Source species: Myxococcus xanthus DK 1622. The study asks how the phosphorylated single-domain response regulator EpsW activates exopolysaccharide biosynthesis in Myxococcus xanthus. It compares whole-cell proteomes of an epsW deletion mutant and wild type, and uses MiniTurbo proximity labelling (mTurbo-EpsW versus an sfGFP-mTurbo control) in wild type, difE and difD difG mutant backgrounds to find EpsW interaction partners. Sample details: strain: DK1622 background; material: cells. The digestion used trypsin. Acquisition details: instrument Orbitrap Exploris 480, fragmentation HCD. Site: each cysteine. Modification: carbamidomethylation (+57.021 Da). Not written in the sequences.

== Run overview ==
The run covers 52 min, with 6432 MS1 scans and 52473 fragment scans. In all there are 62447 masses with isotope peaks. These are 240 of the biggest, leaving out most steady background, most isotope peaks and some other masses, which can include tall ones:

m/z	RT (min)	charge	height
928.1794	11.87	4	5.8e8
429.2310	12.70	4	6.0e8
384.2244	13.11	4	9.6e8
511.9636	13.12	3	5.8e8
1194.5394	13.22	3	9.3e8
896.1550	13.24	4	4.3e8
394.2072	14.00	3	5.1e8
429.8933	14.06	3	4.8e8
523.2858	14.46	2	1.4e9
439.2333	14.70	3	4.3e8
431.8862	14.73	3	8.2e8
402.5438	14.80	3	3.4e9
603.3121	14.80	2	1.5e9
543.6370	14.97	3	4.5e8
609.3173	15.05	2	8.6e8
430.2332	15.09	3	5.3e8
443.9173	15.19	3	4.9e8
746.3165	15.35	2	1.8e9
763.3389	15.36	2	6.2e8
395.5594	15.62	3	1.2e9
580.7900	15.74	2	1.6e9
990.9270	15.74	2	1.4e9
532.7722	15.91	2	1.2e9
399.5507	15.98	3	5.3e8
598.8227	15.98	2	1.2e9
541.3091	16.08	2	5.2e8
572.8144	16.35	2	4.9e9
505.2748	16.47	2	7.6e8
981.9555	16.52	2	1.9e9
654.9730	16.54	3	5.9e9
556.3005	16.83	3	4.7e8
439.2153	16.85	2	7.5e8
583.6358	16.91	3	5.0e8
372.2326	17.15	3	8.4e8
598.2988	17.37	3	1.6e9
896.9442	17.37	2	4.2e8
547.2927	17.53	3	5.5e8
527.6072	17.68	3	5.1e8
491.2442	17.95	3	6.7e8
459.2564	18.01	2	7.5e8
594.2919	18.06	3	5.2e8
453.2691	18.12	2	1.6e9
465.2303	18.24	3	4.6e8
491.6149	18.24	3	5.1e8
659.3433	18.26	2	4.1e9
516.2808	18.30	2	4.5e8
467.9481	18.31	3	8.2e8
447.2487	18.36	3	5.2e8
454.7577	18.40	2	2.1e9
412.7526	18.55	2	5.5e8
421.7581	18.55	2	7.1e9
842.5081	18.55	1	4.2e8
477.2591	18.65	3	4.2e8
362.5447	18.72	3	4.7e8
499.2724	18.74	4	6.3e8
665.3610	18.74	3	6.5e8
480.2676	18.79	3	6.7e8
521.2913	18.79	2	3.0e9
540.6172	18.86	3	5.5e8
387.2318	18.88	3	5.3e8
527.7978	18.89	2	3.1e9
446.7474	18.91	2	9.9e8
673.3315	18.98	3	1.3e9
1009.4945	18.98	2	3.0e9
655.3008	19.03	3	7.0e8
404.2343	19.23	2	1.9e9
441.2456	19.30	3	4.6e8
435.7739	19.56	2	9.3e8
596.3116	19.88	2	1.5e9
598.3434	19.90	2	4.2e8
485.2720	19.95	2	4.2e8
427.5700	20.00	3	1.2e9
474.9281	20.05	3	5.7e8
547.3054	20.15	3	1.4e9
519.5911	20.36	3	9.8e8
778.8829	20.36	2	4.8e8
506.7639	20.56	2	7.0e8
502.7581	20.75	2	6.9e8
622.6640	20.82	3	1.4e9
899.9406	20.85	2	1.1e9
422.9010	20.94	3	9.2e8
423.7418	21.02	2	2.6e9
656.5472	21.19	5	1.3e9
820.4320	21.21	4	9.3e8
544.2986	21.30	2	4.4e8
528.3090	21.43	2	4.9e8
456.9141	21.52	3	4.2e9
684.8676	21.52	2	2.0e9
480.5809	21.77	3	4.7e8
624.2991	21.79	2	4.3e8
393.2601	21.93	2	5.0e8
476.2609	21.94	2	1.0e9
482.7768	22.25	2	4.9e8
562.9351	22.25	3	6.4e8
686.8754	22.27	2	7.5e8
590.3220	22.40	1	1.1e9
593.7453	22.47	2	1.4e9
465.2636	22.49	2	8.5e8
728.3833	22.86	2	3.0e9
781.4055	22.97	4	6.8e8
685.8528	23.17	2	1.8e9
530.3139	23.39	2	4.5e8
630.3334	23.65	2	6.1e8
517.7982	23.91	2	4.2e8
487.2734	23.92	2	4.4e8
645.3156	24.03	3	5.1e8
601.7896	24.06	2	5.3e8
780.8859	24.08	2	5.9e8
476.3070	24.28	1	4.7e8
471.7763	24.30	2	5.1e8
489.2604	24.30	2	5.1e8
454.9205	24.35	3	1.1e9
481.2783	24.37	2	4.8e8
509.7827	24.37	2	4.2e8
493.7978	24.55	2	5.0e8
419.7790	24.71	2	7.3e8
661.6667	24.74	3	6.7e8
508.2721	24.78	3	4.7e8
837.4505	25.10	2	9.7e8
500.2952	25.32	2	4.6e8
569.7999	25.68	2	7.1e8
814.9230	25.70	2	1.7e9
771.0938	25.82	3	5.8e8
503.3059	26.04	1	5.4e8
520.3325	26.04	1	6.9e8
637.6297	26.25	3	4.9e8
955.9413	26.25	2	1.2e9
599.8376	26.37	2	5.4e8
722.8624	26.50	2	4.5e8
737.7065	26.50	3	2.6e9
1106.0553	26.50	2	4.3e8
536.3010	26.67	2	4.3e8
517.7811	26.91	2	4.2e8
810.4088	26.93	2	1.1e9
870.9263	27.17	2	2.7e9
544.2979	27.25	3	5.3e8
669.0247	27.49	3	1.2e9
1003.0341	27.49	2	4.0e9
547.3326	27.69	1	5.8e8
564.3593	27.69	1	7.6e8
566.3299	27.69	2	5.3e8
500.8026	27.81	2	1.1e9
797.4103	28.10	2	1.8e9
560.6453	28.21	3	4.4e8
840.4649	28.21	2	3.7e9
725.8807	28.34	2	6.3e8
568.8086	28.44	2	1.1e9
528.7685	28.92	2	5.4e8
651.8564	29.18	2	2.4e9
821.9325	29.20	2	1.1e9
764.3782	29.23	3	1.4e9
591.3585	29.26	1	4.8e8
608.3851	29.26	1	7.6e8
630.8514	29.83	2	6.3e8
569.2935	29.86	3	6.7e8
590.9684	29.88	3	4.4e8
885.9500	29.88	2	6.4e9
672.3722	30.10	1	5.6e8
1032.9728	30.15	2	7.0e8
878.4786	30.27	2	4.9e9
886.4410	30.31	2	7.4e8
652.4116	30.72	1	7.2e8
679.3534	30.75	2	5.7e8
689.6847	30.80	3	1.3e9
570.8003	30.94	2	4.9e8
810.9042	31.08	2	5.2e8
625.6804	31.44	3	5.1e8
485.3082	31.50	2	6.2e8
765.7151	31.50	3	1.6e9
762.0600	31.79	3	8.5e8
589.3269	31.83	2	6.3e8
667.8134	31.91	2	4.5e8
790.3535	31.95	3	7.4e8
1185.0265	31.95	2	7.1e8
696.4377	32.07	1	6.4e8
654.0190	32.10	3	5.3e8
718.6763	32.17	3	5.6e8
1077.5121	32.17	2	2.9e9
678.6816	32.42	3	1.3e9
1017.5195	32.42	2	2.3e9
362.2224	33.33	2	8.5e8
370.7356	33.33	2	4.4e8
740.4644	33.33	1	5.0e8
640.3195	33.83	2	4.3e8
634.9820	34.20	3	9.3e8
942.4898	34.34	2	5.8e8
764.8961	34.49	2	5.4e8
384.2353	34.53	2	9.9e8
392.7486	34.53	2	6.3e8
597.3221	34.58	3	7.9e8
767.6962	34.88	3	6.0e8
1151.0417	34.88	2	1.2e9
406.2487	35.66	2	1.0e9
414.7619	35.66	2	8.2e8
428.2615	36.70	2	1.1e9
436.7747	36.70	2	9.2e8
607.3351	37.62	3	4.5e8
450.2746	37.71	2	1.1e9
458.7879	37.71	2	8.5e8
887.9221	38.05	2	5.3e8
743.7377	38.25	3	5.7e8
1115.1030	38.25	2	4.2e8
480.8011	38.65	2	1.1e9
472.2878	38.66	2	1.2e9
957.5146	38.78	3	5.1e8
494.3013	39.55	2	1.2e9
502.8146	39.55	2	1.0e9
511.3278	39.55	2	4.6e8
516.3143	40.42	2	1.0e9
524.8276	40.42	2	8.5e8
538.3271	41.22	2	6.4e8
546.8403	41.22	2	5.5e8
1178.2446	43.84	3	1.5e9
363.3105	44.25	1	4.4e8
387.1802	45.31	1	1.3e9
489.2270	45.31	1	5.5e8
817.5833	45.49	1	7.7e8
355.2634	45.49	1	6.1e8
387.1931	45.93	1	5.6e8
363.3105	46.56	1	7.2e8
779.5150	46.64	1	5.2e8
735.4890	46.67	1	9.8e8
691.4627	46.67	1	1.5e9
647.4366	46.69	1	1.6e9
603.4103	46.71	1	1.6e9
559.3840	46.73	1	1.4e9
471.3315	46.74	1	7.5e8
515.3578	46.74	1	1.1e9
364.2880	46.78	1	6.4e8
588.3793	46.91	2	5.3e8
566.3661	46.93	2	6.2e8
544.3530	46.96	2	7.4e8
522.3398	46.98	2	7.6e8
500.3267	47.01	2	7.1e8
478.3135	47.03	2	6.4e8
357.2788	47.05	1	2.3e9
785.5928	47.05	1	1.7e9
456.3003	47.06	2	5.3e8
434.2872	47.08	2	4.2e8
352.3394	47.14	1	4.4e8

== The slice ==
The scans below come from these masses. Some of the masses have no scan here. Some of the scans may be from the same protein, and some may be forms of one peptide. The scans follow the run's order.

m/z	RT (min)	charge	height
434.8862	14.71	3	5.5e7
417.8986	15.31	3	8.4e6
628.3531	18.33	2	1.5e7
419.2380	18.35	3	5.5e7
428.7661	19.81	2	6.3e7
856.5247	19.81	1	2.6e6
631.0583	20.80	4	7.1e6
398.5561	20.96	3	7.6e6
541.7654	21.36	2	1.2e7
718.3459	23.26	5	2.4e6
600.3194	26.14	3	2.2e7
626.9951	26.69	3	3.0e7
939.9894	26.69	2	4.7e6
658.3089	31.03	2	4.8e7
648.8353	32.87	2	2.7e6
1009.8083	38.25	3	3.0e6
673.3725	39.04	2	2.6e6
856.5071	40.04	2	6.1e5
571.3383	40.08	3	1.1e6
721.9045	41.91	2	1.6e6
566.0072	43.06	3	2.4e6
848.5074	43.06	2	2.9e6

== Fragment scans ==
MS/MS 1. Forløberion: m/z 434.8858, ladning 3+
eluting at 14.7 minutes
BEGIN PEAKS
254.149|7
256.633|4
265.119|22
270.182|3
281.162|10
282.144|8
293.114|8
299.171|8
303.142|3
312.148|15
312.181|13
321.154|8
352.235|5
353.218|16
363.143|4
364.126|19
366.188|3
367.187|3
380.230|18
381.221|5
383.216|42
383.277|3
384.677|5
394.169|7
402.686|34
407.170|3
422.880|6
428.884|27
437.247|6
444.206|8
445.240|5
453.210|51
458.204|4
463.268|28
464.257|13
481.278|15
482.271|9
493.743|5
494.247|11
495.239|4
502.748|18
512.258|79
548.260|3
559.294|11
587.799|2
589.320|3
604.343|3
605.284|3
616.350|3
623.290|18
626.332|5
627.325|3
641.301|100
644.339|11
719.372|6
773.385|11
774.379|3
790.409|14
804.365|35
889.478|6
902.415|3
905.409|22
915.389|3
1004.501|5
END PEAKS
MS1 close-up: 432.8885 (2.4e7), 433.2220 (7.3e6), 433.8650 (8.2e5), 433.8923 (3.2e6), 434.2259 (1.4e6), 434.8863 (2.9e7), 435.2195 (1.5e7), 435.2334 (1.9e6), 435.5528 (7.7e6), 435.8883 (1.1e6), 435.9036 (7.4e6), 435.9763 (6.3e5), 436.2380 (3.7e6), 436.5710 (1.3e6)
Assigned peaks: y2 312.181; y3 383.216; y4 512.258; y4 2+ 256.633; y5 641.301; y5 2+ 321.154; y6 804.365; y6 2+ 402.686; y7 905.409; y7 2+ 453.210; y8 2+ 502.748; y10 2+ 587.799; b3 299.171; y3-NH3 366.188; y4-H2O 494.247; y5-H2O 623.290; y5-H2O 2+ 312.148; y6-NH3 2+ 394.169; y7-H2O 2+ 444.206; y8-H2O 2+ 493.743; b3-H2O 281.162; b3-NH3 282.144; b4-H2O 380.230; b5-H2O 481.278; b6-H2O 644.339; b7-H2O 773.385; parent-H2O 3+ 428.884; int(TY) 265.119; int(GLV) 270.182; int(YE) 293.114
Likeliest peptide: QGLVTYEEAHR
Posterior probability: 99%
Runners-up: none close

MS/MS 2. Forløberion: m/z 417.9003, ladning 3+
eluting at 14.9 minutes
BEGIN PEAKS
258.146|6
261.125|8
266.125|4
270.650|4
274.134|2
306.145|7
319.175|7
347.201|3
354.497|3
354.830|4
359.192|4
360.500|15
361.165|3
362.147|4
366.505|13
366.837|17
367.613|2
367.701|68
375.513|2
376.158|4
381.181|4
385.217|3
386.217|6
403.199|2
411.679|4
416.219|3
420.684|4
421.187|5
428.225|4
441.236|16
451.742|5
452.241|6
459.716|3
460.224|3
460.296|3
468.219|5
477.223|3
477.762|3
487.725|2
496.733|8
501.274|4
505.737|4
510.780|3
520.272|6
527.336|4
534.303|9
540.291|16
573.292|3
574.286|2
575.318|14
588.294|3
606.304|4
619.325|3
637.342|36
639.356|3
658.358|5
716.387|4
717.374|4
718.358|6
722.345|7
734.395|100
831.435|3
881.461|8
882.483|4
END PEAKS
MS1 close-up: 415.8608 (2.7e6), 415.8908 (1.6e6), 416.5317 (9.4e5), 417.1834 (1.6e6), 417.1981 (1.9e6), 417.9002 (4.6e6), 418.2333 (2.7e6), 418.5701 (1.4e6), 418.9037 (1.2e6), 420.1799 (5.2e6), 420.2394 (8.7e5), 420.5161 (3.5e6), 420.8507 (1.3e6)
Assigned peaks: y4 540.291; y4 2+ 270.650; y5 637.342; y5 2+ 319.175; y6 734.395; y6 2+ 367.701; y7 881.461; y7 2+ 441.236; y9 2+ 520.272; y2-NH3 258.146; y3-H2O 385.217; y6-NH3 717.374; y6-NH3 2+ 359.192; int(HQ) 266.125; int(SAF) 306.145; int(SAFP) 403.199; int(PPHQQ) 588.294
Likeliest peptide: IVSAFPPHQQK
Posterior probability: 99%
Runners-up: none close

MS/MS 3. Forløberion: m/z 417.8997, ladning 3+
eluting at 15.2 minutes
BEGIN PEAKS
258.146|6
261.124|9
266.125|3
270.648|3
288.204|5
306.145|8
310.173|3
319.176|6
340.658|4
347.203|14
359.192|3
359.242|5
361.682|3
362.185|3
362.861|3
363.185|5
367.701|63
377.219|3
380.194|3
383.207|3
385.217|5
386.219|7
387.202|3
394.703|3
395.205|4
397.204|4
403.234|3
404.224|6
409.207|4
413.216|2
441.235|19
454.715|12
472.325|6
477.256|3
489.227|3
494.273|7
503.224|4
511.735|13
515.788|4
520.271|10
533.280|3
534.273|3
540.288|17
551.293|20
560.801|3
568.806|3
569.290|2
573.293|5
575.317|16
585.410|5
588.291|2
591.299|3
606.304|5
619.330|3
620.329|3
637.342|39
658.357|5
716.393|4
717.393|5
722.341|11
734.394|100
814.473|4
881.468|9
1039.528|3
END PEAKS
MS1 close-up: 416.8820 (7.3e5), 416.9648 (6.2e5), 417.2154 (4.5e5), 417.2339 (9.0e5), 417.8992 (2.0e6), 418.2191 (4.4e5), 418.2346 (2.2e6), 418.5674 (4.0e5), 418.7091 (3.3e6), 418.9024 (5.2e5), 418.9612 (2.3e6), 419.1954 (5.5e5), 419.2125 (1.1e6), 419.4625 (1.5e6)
Same precursor as scan 2 and at about the same time. The peaks in common include that scan's y4 2+, y5, y5 2+, y6, y6 2+, y7, y7 2+ and y9 2+.
Assigned peaks: y3 403.234; y4 540.288; y4 2+ 270.648; y5 637.342; y5 2+ 319.176; y6 734.394; y6 2+ 367.701; y7 881.468; y7 2+ 441.235; y9 1039.528; y9 2+ 520.271; y2-NH3 258.146; y3-H2O 385.217; y6-NH3 2+ 359.192; y10-H2O 2+ 560.801; int(HQ) 266.125; int(SAF) 306.145; int(AFPP) 413.216; int(PPHQQ) 588.291
Likeliest peptide: IVSAFPPHQQK
Posterior probability: 99%
Runners-up: none close

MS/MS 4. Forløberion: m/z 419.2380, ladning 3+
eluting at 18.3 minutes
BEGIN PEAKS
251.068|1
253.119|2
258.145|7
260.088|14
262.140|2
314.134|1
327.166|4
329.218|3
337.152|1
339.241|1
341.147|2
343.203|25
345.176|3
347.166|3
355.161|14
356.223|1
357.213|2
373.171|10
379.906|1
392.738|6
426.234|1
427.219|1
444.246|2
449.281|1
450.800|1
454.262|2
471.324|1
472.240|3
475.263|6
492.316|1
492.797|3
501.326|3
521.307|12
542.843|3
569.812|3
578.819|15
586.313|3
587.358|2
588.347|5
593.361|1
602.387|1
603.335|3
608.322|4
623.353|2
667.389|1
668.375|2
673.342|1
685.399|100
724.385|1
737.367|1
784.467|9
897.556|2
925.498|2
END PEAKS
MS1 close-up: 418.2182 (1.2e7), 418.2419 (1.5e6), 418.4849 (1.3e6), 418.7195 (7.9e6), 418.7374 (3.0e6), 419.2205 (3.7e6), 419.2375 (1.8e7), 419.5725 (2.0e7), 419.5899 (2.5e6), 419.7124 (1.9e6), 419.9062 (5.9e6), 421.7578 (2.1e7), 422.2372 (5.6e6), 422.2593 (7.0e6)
Assigned peaks: y3 347.166; y4 475.263; y5 588.347; y6 685.399; y6 2+ 343.203; y7 784.467; y7 2+ 392.738; y8 897.556; y8 2+ 449.281; y9 2+ 492.797; y10 2+ 521.307; y11 2+ 578.819; b5 472.240; y6-H2O 667.389; y6-NH3 668.375; y11-H2O 2+ 569.812; b4-H2O 341.147; a5 444.246; int(GSL) 258.145; int(DGS) 260.088; int(PLK) 339.241; int(LKD) 357.213; int(DGSL) 373.171
Likeliest peptide: VDGSLVPLKDGR
Posterior probability: 99%
Runners-up: none close

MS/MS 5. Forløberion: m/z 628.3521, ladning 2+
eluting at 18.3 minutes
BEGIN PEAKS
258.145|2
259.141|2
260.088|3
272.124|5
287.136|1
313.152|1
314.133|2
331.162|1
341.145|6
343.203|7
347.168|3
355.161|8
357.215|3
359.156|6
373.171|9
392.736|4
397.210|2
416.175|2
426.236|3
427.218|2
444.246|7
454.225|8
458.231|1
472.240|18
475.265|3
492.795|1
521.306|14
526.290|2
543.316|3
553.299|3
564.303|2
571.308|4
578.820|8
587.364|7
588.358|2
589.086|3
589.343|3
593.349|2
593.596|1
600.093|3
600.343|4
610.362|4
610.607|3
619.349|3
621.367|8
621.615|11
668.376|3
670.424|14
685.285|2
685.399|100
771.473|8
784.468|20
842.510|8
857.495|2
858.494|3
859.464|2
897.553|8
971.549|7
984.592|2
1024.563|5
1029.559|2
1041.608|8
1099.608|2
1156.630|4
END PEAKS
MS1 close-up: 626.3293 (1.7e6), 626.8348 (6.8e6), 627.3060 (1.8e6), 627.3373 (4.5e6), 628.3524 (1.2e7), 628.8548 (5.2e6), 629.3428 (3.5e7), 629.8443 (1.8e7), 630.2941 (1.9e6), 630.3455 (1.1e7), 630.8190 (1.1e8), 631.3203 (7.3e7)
Same neutral mass as scan 4, in a different charge state and at about the same time. The peaks in common include that scan's y6, y6 2+, y7, y7 2+, y8, y9 2+, y10 2+ and y11 2+.
Assigned peaks: y3 347.168; y4 475.265; y6 685.399; y6 2+ 343.203; y7 784.468; y7 2+ 392.736; y8 897.553; y9 984.592; y9 2+ 492.795; y10 1041.608; y10 2+ 521.306; y11 1156.630; y11 2+ 578.820; b3 272.124; b4 359.156; b5 472.240; b6 571.308; b10 1024.563; y4-NH3 458.231; y6-NH3 668.376; b4-H2O 341.145; b5-H2O 454.225; b6-H2O 553.299; a4 331.162; a5 444.246; a6 543.316; parent-H2O 2+ 619.349; int(GSL) 258.145; int(DGS) 260.088; int(LKD) 357.215; int(DGSL) 373.171
Likeliest peptide: VDGSLVPLKDGR
Posterior probability: 99%
Runners-up: none close
Looks chimeric with: ASGAEATPSVIVR, charge 2, m/z 629.34; its peaks: b4 287.136; b5 416.175; y6 670.424; y7 771.473; y8 842.510; y9 971.549; y11 1099.608

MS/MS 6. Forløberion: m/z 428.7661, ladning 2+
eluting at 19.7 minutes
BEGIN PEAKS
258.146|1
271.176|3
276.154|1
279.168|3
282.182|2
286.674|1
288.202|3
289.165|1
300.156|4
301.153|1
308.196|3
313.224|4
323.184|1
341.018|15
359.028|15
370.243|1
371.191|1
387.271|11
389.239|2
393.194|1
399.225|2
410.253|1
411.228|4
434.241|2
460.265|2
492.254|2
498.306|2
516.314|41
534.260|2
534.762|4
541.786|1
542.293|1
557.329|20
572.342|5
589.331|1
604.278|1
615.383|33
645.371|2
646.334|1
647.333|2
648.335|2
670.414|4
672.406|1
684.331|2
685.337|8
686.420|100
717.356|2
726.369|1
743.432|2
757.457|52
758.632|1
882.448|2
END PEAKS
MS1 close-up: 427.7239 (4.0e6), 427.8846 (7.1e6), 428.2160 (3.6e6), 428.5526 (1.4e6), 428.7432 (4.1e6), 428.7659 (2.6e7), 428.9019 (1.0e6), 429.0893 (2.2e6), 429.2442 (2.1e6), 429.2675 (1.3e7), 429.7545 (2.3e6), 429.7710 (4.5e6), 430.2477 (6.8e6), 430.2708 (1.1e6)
Assigned peaks: y2 288.202; y3 387.271; y4 516.314; y5 615.383; y5 2+ 308.196; y6 686.420; y7 757.457; y2-NH3 271.176; y3-NH3 370.243; y4-H2O 498.306; int(AAVE) 371.191; int(AVEV) 399.225
Likeliest peptide: VAAVEVLR
Posterior probability: 99%
Runners-up: none close
Looks chimeric with: DALPALEK, charge 2, m/z 428.74; its peaks: y2 276.154; b3 300.156; y3 389.239; y5 557.329; y6 670.414

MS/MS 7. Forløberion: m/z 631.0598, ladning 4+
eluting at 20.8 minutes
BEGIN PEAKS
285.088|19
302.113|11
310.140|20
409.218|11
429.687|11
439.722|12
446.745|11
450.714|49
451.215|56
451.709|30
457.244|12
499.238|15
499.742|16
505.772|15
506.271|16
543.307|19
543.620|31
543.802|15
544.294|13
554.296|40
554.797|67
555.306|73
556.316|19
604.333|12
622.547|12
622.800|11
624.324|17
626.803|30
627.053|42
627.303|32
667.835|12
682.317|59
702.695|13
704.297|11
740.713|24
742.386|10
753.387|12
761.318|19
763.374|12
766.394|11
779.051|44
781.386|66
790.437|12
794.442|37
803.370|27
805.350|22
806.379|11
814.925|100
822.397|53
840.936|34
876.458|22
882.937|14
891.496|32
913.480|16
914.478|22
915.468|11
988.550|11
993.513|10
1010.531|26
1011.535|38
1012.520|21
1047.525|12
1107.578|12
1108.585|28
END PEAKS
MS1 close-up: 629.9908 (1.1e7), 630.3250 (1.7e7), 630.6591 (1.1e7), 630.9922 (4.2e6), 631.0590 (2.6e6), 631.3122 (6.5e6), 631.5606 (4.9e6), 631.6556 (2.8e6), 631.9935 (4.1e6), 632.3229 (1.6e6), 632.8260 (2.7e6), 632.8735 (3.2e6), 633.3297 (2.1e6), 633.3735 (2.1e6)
Assigned peaks: y15 2+ 766.394; y16 2+ 814.925; y16 3+ 543.620; y20 3+ 702.695; y21 3+ 740.713; y22 3+ 779.051; b2 302.113; y18-H2O 2+ 913.480; b14-H2O 2+ 806.379; parent-NH3 4+ 626.803; parent-NH3 4+ 13C 627.053; parent-NH3 4+ 13C2 627.303
Likeliest peptide: WDNFDSKPGESRPIPGSSAFAQK
Posterior probability: 60%
Runners-up: other [40%]

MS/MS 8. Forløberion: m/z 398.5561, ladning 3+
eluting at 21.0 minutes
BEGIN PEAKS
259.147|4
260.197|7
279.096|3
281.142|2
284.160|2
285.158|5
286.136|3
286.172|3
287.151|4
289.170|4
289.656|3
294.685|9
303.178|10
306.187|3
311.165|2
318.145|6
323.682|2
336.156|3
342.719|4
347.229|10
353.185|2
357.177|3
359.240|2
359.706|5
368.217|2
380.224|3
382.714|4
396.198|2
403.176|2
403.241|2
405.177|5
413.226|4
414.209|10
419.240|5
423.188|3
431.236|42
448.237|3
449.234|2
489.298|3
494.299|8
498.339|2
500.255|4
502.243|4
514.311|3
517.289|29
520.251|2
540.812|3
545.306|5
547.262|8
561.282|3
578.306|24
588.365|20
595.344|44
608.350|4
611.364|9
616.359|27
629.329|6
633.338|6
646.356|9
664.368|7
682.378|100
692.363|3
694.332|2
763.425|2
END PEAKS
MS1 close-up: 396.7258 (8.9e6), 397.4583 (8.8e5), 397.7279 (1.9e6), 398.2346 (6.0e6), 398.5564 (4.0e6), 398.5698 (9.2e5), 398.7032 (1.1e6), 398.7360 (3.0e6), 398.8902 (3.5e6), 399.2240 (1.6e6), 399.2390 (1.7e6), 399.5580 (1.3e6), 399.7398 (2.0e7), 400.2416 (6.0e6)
Assigned peaks: y2 303.178; y3 431.236; y4 578.306; y4 2+ 289.656; b3 403.241; b4 517.289; b4 2+ 259.147; b5 616.359; b6 763.425; y3-H2O 413.226; y3-NH3 414.209; y4-NH3 561.282; y4-NH3 2+ 281.142; b2-NH3 287.151; a5 588.365
Likeliest peptide: FRVNVFQQR
Posterior probability: 99%
Runners-up: none close

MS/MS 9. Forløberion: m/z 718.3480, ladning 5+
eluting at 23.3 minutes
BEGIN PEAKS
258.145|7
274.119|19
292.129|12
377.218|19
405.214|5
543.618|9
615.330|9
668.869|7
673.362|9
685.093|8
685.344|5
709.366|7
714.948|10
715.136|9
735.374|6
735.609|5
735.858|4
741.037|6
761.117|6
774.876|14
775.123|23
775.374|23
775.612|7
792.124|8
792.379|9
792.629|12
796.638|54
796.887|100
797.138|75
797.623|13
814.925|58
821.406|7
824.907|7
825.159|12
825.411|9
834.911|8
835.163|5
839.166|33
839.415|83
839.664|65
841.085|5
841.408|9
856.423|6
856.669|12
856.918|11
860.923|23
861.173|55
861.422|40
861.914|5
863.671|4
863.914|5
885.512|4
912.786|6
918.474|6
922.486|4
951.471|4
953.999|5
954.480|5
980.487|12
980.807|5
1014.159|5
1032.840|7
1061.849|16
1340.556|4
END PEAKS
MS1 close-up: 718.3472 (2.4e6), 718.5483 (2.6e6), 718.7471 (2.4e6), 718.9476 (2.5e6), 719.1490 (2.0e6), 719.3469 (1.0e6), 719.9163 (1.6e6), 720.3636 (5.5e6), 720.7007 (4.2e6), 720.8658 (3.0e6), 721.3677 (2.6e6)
Assigned peaks: y13 2+ 673.362; y16 2+ 814.925; y16 3+ 543.618; y18 2+ 922.486; y18 3+ 615.330; y23 3+ 841.085; y25 3+ 912.786; y29 3+ 1032.840; y30 3+ 1061.849; b3 292.129; b4 405.214; y2-NH3 258.145; b3-H2O 274.119; a4 377.218; parent-NH3 5+ 714.948
Likeliest peptide: FSGISGTSDSKWDNFDSKPGESRPIPGSSAFAQK
Posterior probability: 60%
Runners-up: other [40%]

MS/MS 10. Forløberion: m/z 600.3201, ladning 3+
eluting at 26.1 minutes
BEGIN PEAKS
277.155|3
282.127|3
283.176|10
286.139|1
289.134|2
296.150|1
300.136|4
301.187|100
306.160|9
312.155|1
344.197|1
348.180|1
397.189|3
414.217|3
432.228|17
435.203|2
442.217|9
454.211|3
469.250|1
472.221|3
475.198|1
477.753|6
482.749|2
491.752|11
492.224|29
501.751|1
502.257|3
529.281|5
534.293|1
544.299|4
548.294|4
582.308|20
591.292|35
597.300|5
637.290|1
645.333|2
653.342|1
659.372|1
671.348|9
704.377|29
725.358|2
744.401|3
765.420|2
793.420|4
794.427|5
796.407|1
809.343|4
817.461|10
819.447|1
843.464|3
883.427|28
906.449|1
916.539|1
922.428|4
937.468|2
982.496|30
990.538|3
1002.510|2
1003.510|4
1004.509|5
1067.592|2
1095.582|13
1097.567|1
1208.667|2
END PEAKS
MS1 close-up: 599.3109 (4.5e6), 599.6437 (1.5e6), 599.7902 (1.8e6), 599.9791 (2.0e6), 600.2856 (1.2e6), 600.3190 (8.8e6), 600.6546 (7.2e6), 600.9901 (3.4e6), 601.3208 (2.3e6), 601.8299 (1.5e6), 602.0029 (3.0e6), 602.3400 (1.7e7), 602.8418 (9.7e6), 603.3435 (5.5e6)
Assigned peaks: y2 306.160; y3 435.203; y4 492.224; y5 591.292; y5 2+ 296.150; y6 704.377; y7 817.461; b6 671.348; b8 883.427; b8 2+ 442.217; b9 982.496; b9 2+ 491.752; b10 1095.582; b10 2+ 548.294; b11 1208.667; y2-NH3 289.134; y4-NH3 475.198; b6-H2O 653.342; b9-H2O 2+ 482.749; a10 1067.592; int(VGE) 286.139; int(PDV) 312.155
Likeliest peptide: SALRQDPDVILVGEMR
Posterior probability: 99%
Runners-up: none close
Looks chimeric with: IPFVVVEQNR, charge 2, m/z 600.84; its peaks: y5 645.333; y6 744.401; y7 843.464; y8 990.538

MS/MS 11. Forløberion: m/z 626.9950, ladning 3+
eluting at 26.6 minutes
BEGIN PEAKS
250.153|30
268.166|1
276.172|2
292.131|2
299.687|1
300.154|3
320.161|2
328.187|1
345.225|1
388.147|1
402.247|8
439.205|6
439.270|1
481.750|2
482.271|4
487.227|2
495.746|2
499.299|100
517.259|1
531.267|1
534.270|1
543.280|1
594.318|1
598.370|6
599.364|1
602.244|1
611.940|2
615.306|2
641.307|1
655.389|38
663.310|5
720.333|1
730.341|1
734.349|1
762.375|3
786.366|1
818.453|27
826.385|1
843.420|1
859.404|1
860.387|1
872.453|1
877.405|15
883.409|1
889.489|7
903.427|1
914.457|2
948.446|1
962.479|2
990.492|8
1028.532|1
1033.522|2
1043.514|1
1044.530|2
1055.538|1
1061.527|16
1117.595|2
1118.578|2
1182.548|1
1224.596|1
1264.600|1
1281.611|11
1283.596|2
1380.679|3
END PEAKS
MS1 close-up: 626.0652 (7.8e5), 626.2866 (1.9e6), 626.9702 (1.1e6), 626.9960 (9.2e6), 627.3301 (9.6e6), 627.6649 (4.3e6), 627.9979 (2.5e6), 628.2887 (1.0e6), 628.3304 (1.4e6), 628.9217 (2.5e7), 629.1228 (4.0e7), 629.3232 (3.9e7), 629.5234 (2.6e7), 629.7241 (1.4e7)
Assigned peaks: y3 345.225; y4 402.247; y5 499.299; y5 2+ 250.153; y6 598.370; y6 2+ 299.687; y7 655.389; y8 818.453; y9 889.489; y11 1117.595; b2 276.172; b5 534.270; b6 663.310; b7 762.375; b8 877.405; b8 2+ 439.205; b9 990.492; b9 2+ 495.746; b10 1061.527; b10 2+ 531.267; b11 1224.596; b12 1281.611; b12 2+ 641.307; b13 1380.679; y5-NH3 482.271; b8-H2O 859.404; b8-NH3 860.387; b10-H2O 1043.514; int(PGL) 268.166; int(AYG) 292.131; int(DLA) 300.154; int(YGV) 320.161; int(VDL) 328.187; int(GSNE) 388.147
Likeliest peptide: FKGSNEVDLAYGVPGLGR
Posterior probability: 99%
Runners-up: none close

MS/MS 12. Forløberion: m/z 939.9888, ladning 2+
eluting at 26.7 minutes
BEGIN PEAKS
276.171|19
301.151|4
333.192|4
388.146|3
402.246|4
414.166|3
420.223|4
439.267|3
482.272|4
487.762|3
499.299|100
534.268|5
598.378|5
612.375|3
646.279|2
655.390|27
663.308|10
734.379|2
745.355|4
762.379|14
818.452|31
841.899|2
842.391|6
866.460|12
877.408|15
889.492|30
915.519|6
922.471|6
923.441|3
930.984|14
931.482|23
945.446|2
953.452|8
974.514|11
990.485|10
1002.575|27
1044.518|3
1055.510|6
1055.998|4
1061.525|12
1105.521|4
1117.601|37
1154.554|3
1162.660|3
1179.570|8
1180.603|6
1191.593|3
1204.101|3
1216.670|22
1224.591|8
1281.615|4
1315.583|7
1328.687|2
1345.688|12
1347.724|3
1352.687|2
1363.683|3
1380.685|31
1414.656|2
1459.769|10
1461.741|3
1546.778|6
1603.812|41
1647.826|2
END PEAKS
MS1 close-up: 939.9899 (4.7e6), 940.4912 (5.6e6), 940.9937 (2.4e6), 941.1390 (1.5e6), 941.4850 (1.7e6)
Same neutral mass as scan 11, at another charge and at about the same time. Recurring here: that scan's b12, b13, y4, y5, y7, y8, y9 and y11.
Assigned peaks: y4 402.246; y5 499.299; y7 655.390; y8 818.452; y9 889.492; y10 1002.575; y11 1117.601; y12 1216.670; y14 1459.769; y15 1546.778; y16 1603.812; y17 2+ 866.460; b2 276.171; b3 333.192; b4 420.223; b5 534.268; b6 663.308; b7 762.379; b8 877.408; b9 990.485; b10 1061.525; b11 1224.591; b12 1281.615; b13 1380.685; b16 1647.826; y5-NH3 482.272; y13-NH3 1328.687; b6-NH3 646.279; b7-NH3 745.355; a7 734.379; a13 1352.687; parent-H2O 2+ 930.984; parent-NH3 2+ 931.482; int(GSNE) 388.146
Likeliest peptide: FKGSNEVDLAYGVPGLGR
Posterior probability: 99%
Runners-up: none close

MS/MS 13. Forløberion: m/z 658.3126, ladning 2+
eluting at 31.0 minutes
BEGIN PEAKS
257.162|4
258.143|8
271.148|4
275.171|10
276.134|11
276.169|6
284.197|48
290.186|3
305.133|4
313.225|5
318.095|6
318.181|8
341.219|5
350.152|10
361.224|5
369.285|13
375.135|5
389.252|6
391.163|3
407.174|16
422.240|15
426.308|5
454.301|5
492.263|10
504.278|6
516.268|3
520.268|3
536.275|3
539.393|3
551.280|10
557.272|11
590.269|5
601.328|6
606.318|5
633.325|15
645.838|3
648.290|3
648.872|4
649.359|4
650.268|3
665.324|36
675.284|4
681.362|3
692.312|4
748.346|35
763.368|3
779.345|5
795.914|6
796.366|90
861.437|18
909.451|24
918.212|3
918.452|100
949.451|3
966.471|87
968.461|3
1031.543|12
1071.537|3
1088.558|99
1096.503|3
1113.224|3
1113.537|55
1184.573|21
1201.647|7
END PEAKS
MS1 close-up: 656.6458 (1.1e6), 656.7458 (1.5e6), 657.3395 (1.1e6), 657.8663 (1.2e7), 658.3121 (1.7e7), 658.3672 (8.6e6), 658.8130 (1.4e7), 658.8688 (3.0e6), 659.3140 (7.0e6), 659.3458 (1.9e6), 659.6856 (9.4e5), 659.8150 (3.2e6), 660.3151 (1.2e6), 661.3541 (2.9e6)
Assigned peaks: y2 275.171; y3 422.240; y4 551.280; y5 665.324; y6 796.366; y7 909.451; y8 966.471; y9 1113.537; y9 2+ 557.272; y10 1184.573; b3 350.152; b4 407.174; y2-H2O 257.162; y2-NH3 258.143; y6-NH3 779.345; y8-NH3 949.451; y9-NH3 1096.503; int(FQ) 276.134; int(FGI) 318.181; int(MNE) 375.135; int(NEF) 391.163
Likeliest peptide: MAFGIMNEFQK
Posterior probability: 99%
Runners-up: none close
Looks chimeric with: LLGLGLDEDITR, charge 2, m/z 657.87; its peaks: y2 276.169; b3 284.197; y3 389.252; b5 454.301; y4 504.278; y6 748.346; y8 918.452; y10 1088.558; y11 1201.647

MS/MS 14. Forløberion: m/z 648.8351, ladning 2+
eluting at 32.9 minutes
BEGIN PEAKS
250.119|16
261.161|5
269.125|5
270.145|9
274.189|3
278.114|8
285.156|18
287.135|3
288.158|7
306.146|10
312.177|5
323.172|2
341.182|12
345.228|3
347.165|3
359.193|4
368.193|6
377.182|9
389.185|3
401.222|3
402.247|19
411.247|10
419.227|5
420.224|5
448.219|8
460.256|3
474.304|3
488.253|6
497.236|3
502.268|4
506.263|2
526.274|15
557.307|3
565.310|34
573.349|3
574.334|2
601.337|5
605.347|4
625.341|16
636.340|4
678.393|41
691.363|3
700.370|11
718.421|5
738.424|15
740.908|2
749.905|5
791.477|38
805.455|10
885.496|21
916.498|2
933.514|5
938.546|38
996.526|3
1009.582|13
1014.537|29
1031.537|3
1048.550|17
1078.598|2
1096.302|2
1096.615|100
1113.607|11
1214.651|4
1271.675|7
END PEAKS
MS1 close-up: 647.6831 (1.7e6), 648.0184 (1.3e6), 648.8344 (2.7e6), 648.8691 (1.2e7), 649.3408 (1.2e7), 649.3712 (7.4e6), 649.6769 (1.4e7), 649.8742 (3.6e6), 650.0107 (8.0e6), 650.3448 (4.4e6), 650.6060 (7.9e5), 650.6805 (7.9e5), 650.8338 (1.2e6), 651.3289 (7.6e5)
Assigned peaks: y2 274.189; y4 474.304; y5 605.347; y6 718.421; y7 805.455; y8 933.514; y9 1048.550; y8-NH3 916.498; y9-NH3 1031.537
Likeliest peptide: TFDQSLMSLVR
Posterior probability: 90%
Runners-up: none close

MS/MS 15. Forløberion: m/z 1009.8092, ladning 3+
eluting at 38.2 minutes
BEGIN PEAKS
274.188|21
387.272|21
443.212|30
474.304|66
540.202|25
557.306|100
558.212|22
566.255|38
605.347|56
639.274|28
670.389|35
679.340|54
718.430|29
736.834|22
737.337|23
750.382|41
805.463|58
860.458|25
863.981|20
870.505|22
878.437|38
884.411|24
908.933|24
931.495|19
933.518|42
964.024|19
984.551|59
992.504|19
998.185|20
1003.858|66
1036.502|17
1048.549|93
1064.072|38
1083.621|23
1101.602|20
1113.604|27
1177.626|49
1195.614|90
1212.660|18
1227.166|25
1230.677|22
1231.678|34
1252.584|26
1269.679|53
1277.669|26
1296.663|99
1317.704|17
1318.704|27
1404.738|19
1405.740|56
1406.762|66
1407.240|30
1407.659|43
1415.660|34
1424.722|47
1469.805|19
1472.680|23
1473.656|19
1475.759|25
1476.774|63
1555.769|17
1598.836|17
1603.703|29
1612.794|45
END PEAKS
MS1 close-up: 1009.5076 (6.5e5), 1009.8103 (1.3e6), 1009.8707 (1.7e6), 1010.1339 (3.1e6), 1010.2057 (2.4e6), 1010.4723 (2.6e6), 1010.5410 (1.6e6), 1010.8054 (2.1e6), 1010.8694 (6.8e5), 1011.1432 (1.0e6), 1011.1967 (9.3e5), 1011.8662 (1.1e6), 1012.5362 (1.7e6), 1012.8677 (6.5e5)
Relative to scan 14, this peptide measures about 1730.75 Da heavier. Shared peaks include scan 14's y2, y4, y5, y6, y7, y8 and y9.
Assigned peaks: y2 274.188; y3 387.272; y4 474.304; y5 605.347; y6 718.430; y7 805.463; y8 933.518; y9 1048.549; y10 1195.614; y11 1296.663; y12 1424.722; y13 1555.769; y14 1612.794; b5 566.255; b6 679.340; b7 750.382; b8 878.437; b10 1036.502; b12 1252.584; b13 1415.660; b14 1472.680; b14 2+ 736.834; b15 1603.703; b14 2+ 13C 737.337
Likeliest peptide: EIHDAIAQGTDTYGMQTFDQSLMSLVR
Posterior probability: 98%
Runners-up: none close
Looks chimeric with: QSGSNTVQVAESIKESLGEVNSLLPEGVR, charge 3, m/z 1009.86; its peaks: y5 557.306; y6 670.389; y8 870.505; y9 984.551; y10 1083.621; y11 1212.660; y12 1269.679; y14 1469.805; y15 1598.836

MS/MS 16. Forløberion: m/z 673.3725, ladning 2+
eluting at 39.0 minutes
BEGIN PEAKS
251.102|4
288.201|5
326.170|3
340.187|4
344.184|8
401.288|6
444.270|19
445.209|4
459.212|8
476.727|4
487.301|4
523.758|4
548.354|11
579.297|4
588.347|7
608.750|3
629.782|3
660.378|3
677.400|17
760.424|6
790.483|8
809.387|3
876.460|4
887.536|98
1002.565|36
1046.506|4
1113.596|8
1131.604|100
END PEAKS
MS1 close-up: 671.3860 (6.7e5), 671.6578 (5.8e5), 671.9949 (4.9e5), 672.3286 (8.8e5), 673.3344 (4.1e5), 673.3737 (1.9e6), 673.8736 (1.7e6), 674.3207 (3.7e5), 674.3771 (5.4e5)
Assigned peaks: y2 288.201; y3 401.288; y4 548.354; y5 677.400; y6 790.483; y7 887.536; y7 2+ 444.270; y8 1002.565; y9 1131.604; b3 344.184; b4 459.212; y5-NH3 660.378; y9-H2O 1113.596; b3-H2O 326.170; int(PIE) 340.187
Likeliest peptide: TIEDPIEFLIR
Posterior probability: 99%
Runners-up: none close

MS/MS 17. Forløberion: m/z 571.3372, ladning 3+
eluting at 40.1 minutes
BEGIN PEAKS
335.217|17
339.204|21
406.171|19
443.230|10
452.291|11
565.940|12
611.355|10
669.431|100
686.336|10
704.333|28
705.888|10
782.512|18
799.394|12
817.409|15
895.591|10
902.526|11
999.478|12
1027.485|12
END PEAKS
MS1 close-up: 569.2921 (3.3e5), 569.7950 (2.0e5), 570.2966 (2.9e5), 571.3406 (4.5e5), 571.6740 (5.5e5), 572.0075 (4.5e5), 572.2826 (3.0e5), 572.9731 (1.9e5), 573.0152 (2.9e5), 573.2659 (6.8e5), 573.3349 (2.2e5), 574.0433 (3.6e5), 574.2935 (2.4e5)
Assigned peaks: y6 669.431; y6 2+ 335.217; y7 782.512; y8 895.591; b6 704.333; b7 817.409; b4-H2O 443.230; b7-H2O 799.394; int(LPQ) 339.204
Likeliest peptide: VM[Oxidation]TIQDLLLPQILAK
Posterior probability: 90%
Runners-up: none close

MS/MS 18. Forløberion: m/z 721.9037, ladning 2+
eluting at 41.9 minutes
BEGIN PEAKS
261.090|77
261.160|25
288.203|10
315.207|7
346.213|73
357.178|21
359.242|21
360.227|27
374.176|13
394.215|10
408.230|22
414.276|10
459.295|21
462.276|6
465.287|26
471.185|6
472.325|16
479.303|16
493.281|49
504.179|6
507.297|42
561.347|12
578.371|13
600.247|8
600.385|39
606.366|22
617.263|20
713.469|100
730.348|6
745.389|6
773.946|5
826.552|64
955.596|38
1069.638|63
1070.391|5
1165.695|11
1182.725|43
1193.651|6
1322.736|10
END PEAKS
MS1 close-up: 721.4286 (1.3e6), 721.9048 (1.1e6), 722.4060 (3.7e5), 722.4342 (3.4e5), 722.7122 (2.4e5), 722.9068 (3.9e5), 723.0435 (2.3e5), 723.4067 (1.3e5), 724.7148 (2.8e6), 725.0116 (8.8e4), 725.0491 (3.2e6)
Assigned peaks: y2 288.203; y3 359.242; y4 472.325; y5 600.385; y6 713.469; y7 826.552; y8 955.596; y9 1069.638; y10 1182.725; b2 261.090; b3 374.176; b5 617.263; b6 730.348; y10-NH3 1165.695; int(ELN) 357.178
Likeliest peptide: MELNEILQIALR
Posterior probability: 99%
Runners-up: none close

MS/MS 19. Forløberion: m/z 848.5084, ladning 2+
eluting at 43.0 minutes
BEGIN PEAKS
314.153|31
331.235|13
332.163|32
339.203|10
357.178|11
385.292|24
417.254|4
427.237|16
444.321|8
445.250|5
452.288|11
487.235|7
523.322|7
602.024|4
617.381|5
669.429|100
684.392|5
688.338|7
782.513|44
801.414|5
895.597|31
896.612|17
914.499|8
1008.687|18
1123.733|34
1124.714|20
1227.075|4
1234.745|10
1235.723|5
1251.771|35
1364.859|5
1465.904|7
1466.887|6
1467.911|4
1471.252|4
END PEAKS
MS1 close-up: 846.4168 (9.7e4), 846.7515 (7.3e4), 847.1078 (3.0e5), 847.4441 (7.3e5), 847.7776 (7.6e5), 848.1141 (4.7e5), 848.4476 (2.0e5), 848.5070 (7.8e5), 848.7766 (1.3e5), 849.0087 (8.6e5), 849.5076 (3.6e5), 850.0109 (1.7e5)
Relative to scan 17, the neutral mass is about 15.99 Da lighter. The peaks in common include scan 17's y6, y7 and y8. Shifted by that mass: that scan's b6 to 688.338, b7 to 801.414.
Assigned peaks: y3 331.235; y4 444.321; y6 669.429; y7 782.513; y8 895.597; y9 1008.687; y11 1251.771; y12 1364.859; y13 1465.904; b3 332.163; b4 445.250; b6 688.338; b7 801.414; b8 914.499; y11-NH3 1234.745; y11-H2O 2+ 617.381; b3-H2O 314.153; b4-H2O 427.237; a4 417.254; int(LPQ) 339.203; int(IQD) 357.178; int(LLPQ) 452.288; int(PQILA) 523.322
Likeliest peptide: VMTIQDLLLPQILAK
Posterior probability: 99%
Runners-up: none close

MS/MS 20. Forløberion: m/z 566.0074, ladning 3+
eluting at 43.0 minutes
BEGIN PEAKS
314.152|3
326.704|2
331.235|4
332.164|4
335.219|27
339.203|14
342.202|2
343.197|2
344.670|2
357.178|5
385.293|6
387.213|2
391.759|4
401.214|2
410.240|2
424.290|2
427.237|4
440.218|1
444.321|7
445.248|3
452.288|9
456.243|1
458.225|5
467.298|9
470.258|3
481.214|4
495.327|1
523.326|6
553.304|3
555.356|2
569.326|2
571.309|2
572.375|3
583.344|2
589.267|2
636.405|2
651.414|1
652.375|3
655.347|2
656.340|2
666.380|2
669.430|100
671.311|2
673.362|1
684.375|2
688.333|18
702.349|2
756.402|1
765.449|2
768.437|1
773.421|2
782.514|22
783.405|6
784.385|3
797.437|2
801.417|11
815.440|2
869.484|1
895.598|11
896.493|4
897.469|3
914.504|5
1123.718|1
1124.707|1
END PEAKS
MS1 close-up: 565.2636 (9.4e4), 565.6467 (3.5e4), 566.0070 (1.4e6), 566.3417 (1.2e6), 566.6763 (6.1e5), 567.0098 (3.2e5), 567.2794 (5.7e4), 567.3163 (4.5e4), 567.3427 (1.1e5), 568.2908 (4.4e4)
Same neutral mass as scan 19, at another charge and at about the same time. Recurring here: scan 19's b6, b7, b8, y3, y4, y6, y7 and y8.
Assigned peaks: y3 331.235; y4 444.321; y5 572.375; y6 669.430; y6 2+ 335.219; y7 782.514; y7 2+ 391.759; y8 895.598; y10 1123.718; b3 332.164; b4 445.248; b6 688.333; b7 801.417; b8 914.504; y5-NH3 555.356; y6-NH3 2+ 326.704; b3-H2O 314.152; b4-H2O 427.237; b6-NH3 671.311; b7-H2O 783.405; b7-NH3 784.385; b8-H2O 896.493; b8-NH3 897.469; a7 773.421; int(LPQ) 339.203; int(DLL) 342.202; int(TIQ) 343.197; int(IQD) 357.178; int(LLPQ) 452.288; int(TIQD) 458.225; int(IQDL) 470.258; int(PQILA) 523.326
Likeliest peptide: VMTIQDLLLPQILAK
Posterior probability: 99%
Runners-up: none close

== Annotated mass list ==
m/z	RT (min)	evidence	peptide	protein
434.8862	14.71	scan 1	QGLVTYEEAHR	pilT
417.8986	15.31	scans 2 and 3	IVSAFPPHQQK	pilT
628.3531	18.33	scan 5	VDGSLVPLKDGR	pilT
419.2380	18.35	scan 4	VDGSLVPLKDGR	pilT
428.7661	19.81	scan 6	VAAVEVLR	pilT
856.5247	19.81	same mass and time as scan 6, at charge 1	VAAVEVLR	pilT
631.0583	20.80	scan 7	WDNFDSKPGESRPIPGSSAFAQK (uncertain)	pilT, if the peptide is right
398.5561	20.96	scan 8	FRVNVFQQR	pilT
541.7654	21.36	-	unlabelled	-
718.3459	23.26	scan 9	FSGISGTSDSKWDNFDSKPGESRPIPGSSAFAQK (uncertain)	pilT, if the peptide is right
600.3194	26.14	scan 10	SALRQDPDVILVGEMR	pilT
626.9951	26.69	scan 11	FKGSNEVDLAYGVPGLGR	pilT
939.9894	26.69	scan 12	FKGSNEVDLAYGVPGLGR	pilT
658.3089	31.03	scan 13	MAFGIMNEFQK	pilT
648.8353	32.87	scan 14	TFDQSLMSLVR	pilT
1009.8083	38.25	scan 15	EIHDAIAQGTDTYGMQTFDQSLMSLVR	pilT
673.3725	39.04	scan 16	TIEDPIEFLIR	pilT
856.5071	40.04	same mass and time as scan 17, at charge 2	VM[Oxidation]TIQDLLLPQILAK	pilT
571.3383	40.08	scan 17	VM[Oxidation]TIQDLLLPQILAK	pilT
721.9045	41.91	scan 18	MELNEILQIALR	pilT
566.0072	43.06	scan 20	VMTIQDLLLPQILAK	pilT
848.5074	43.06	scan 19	VMTIQDLLLPQILAK	pilT

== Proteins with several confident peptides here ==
- Scans 1, 2, 3, 4, 5, 6, 8, 10, 11, 12, 13, 14, 15, 16, 17, 18, 19 and 20: 13 peptides of Twitching mobility protein (pilT, Q1DAU3). These scans cover residues 24-35, 53-64, 74-84, 87-113, 127-141, 181-191, 215-230, 264-274, 302-309 and 326-363 of its 491 residues. Scans 7 and 9 may belong here too.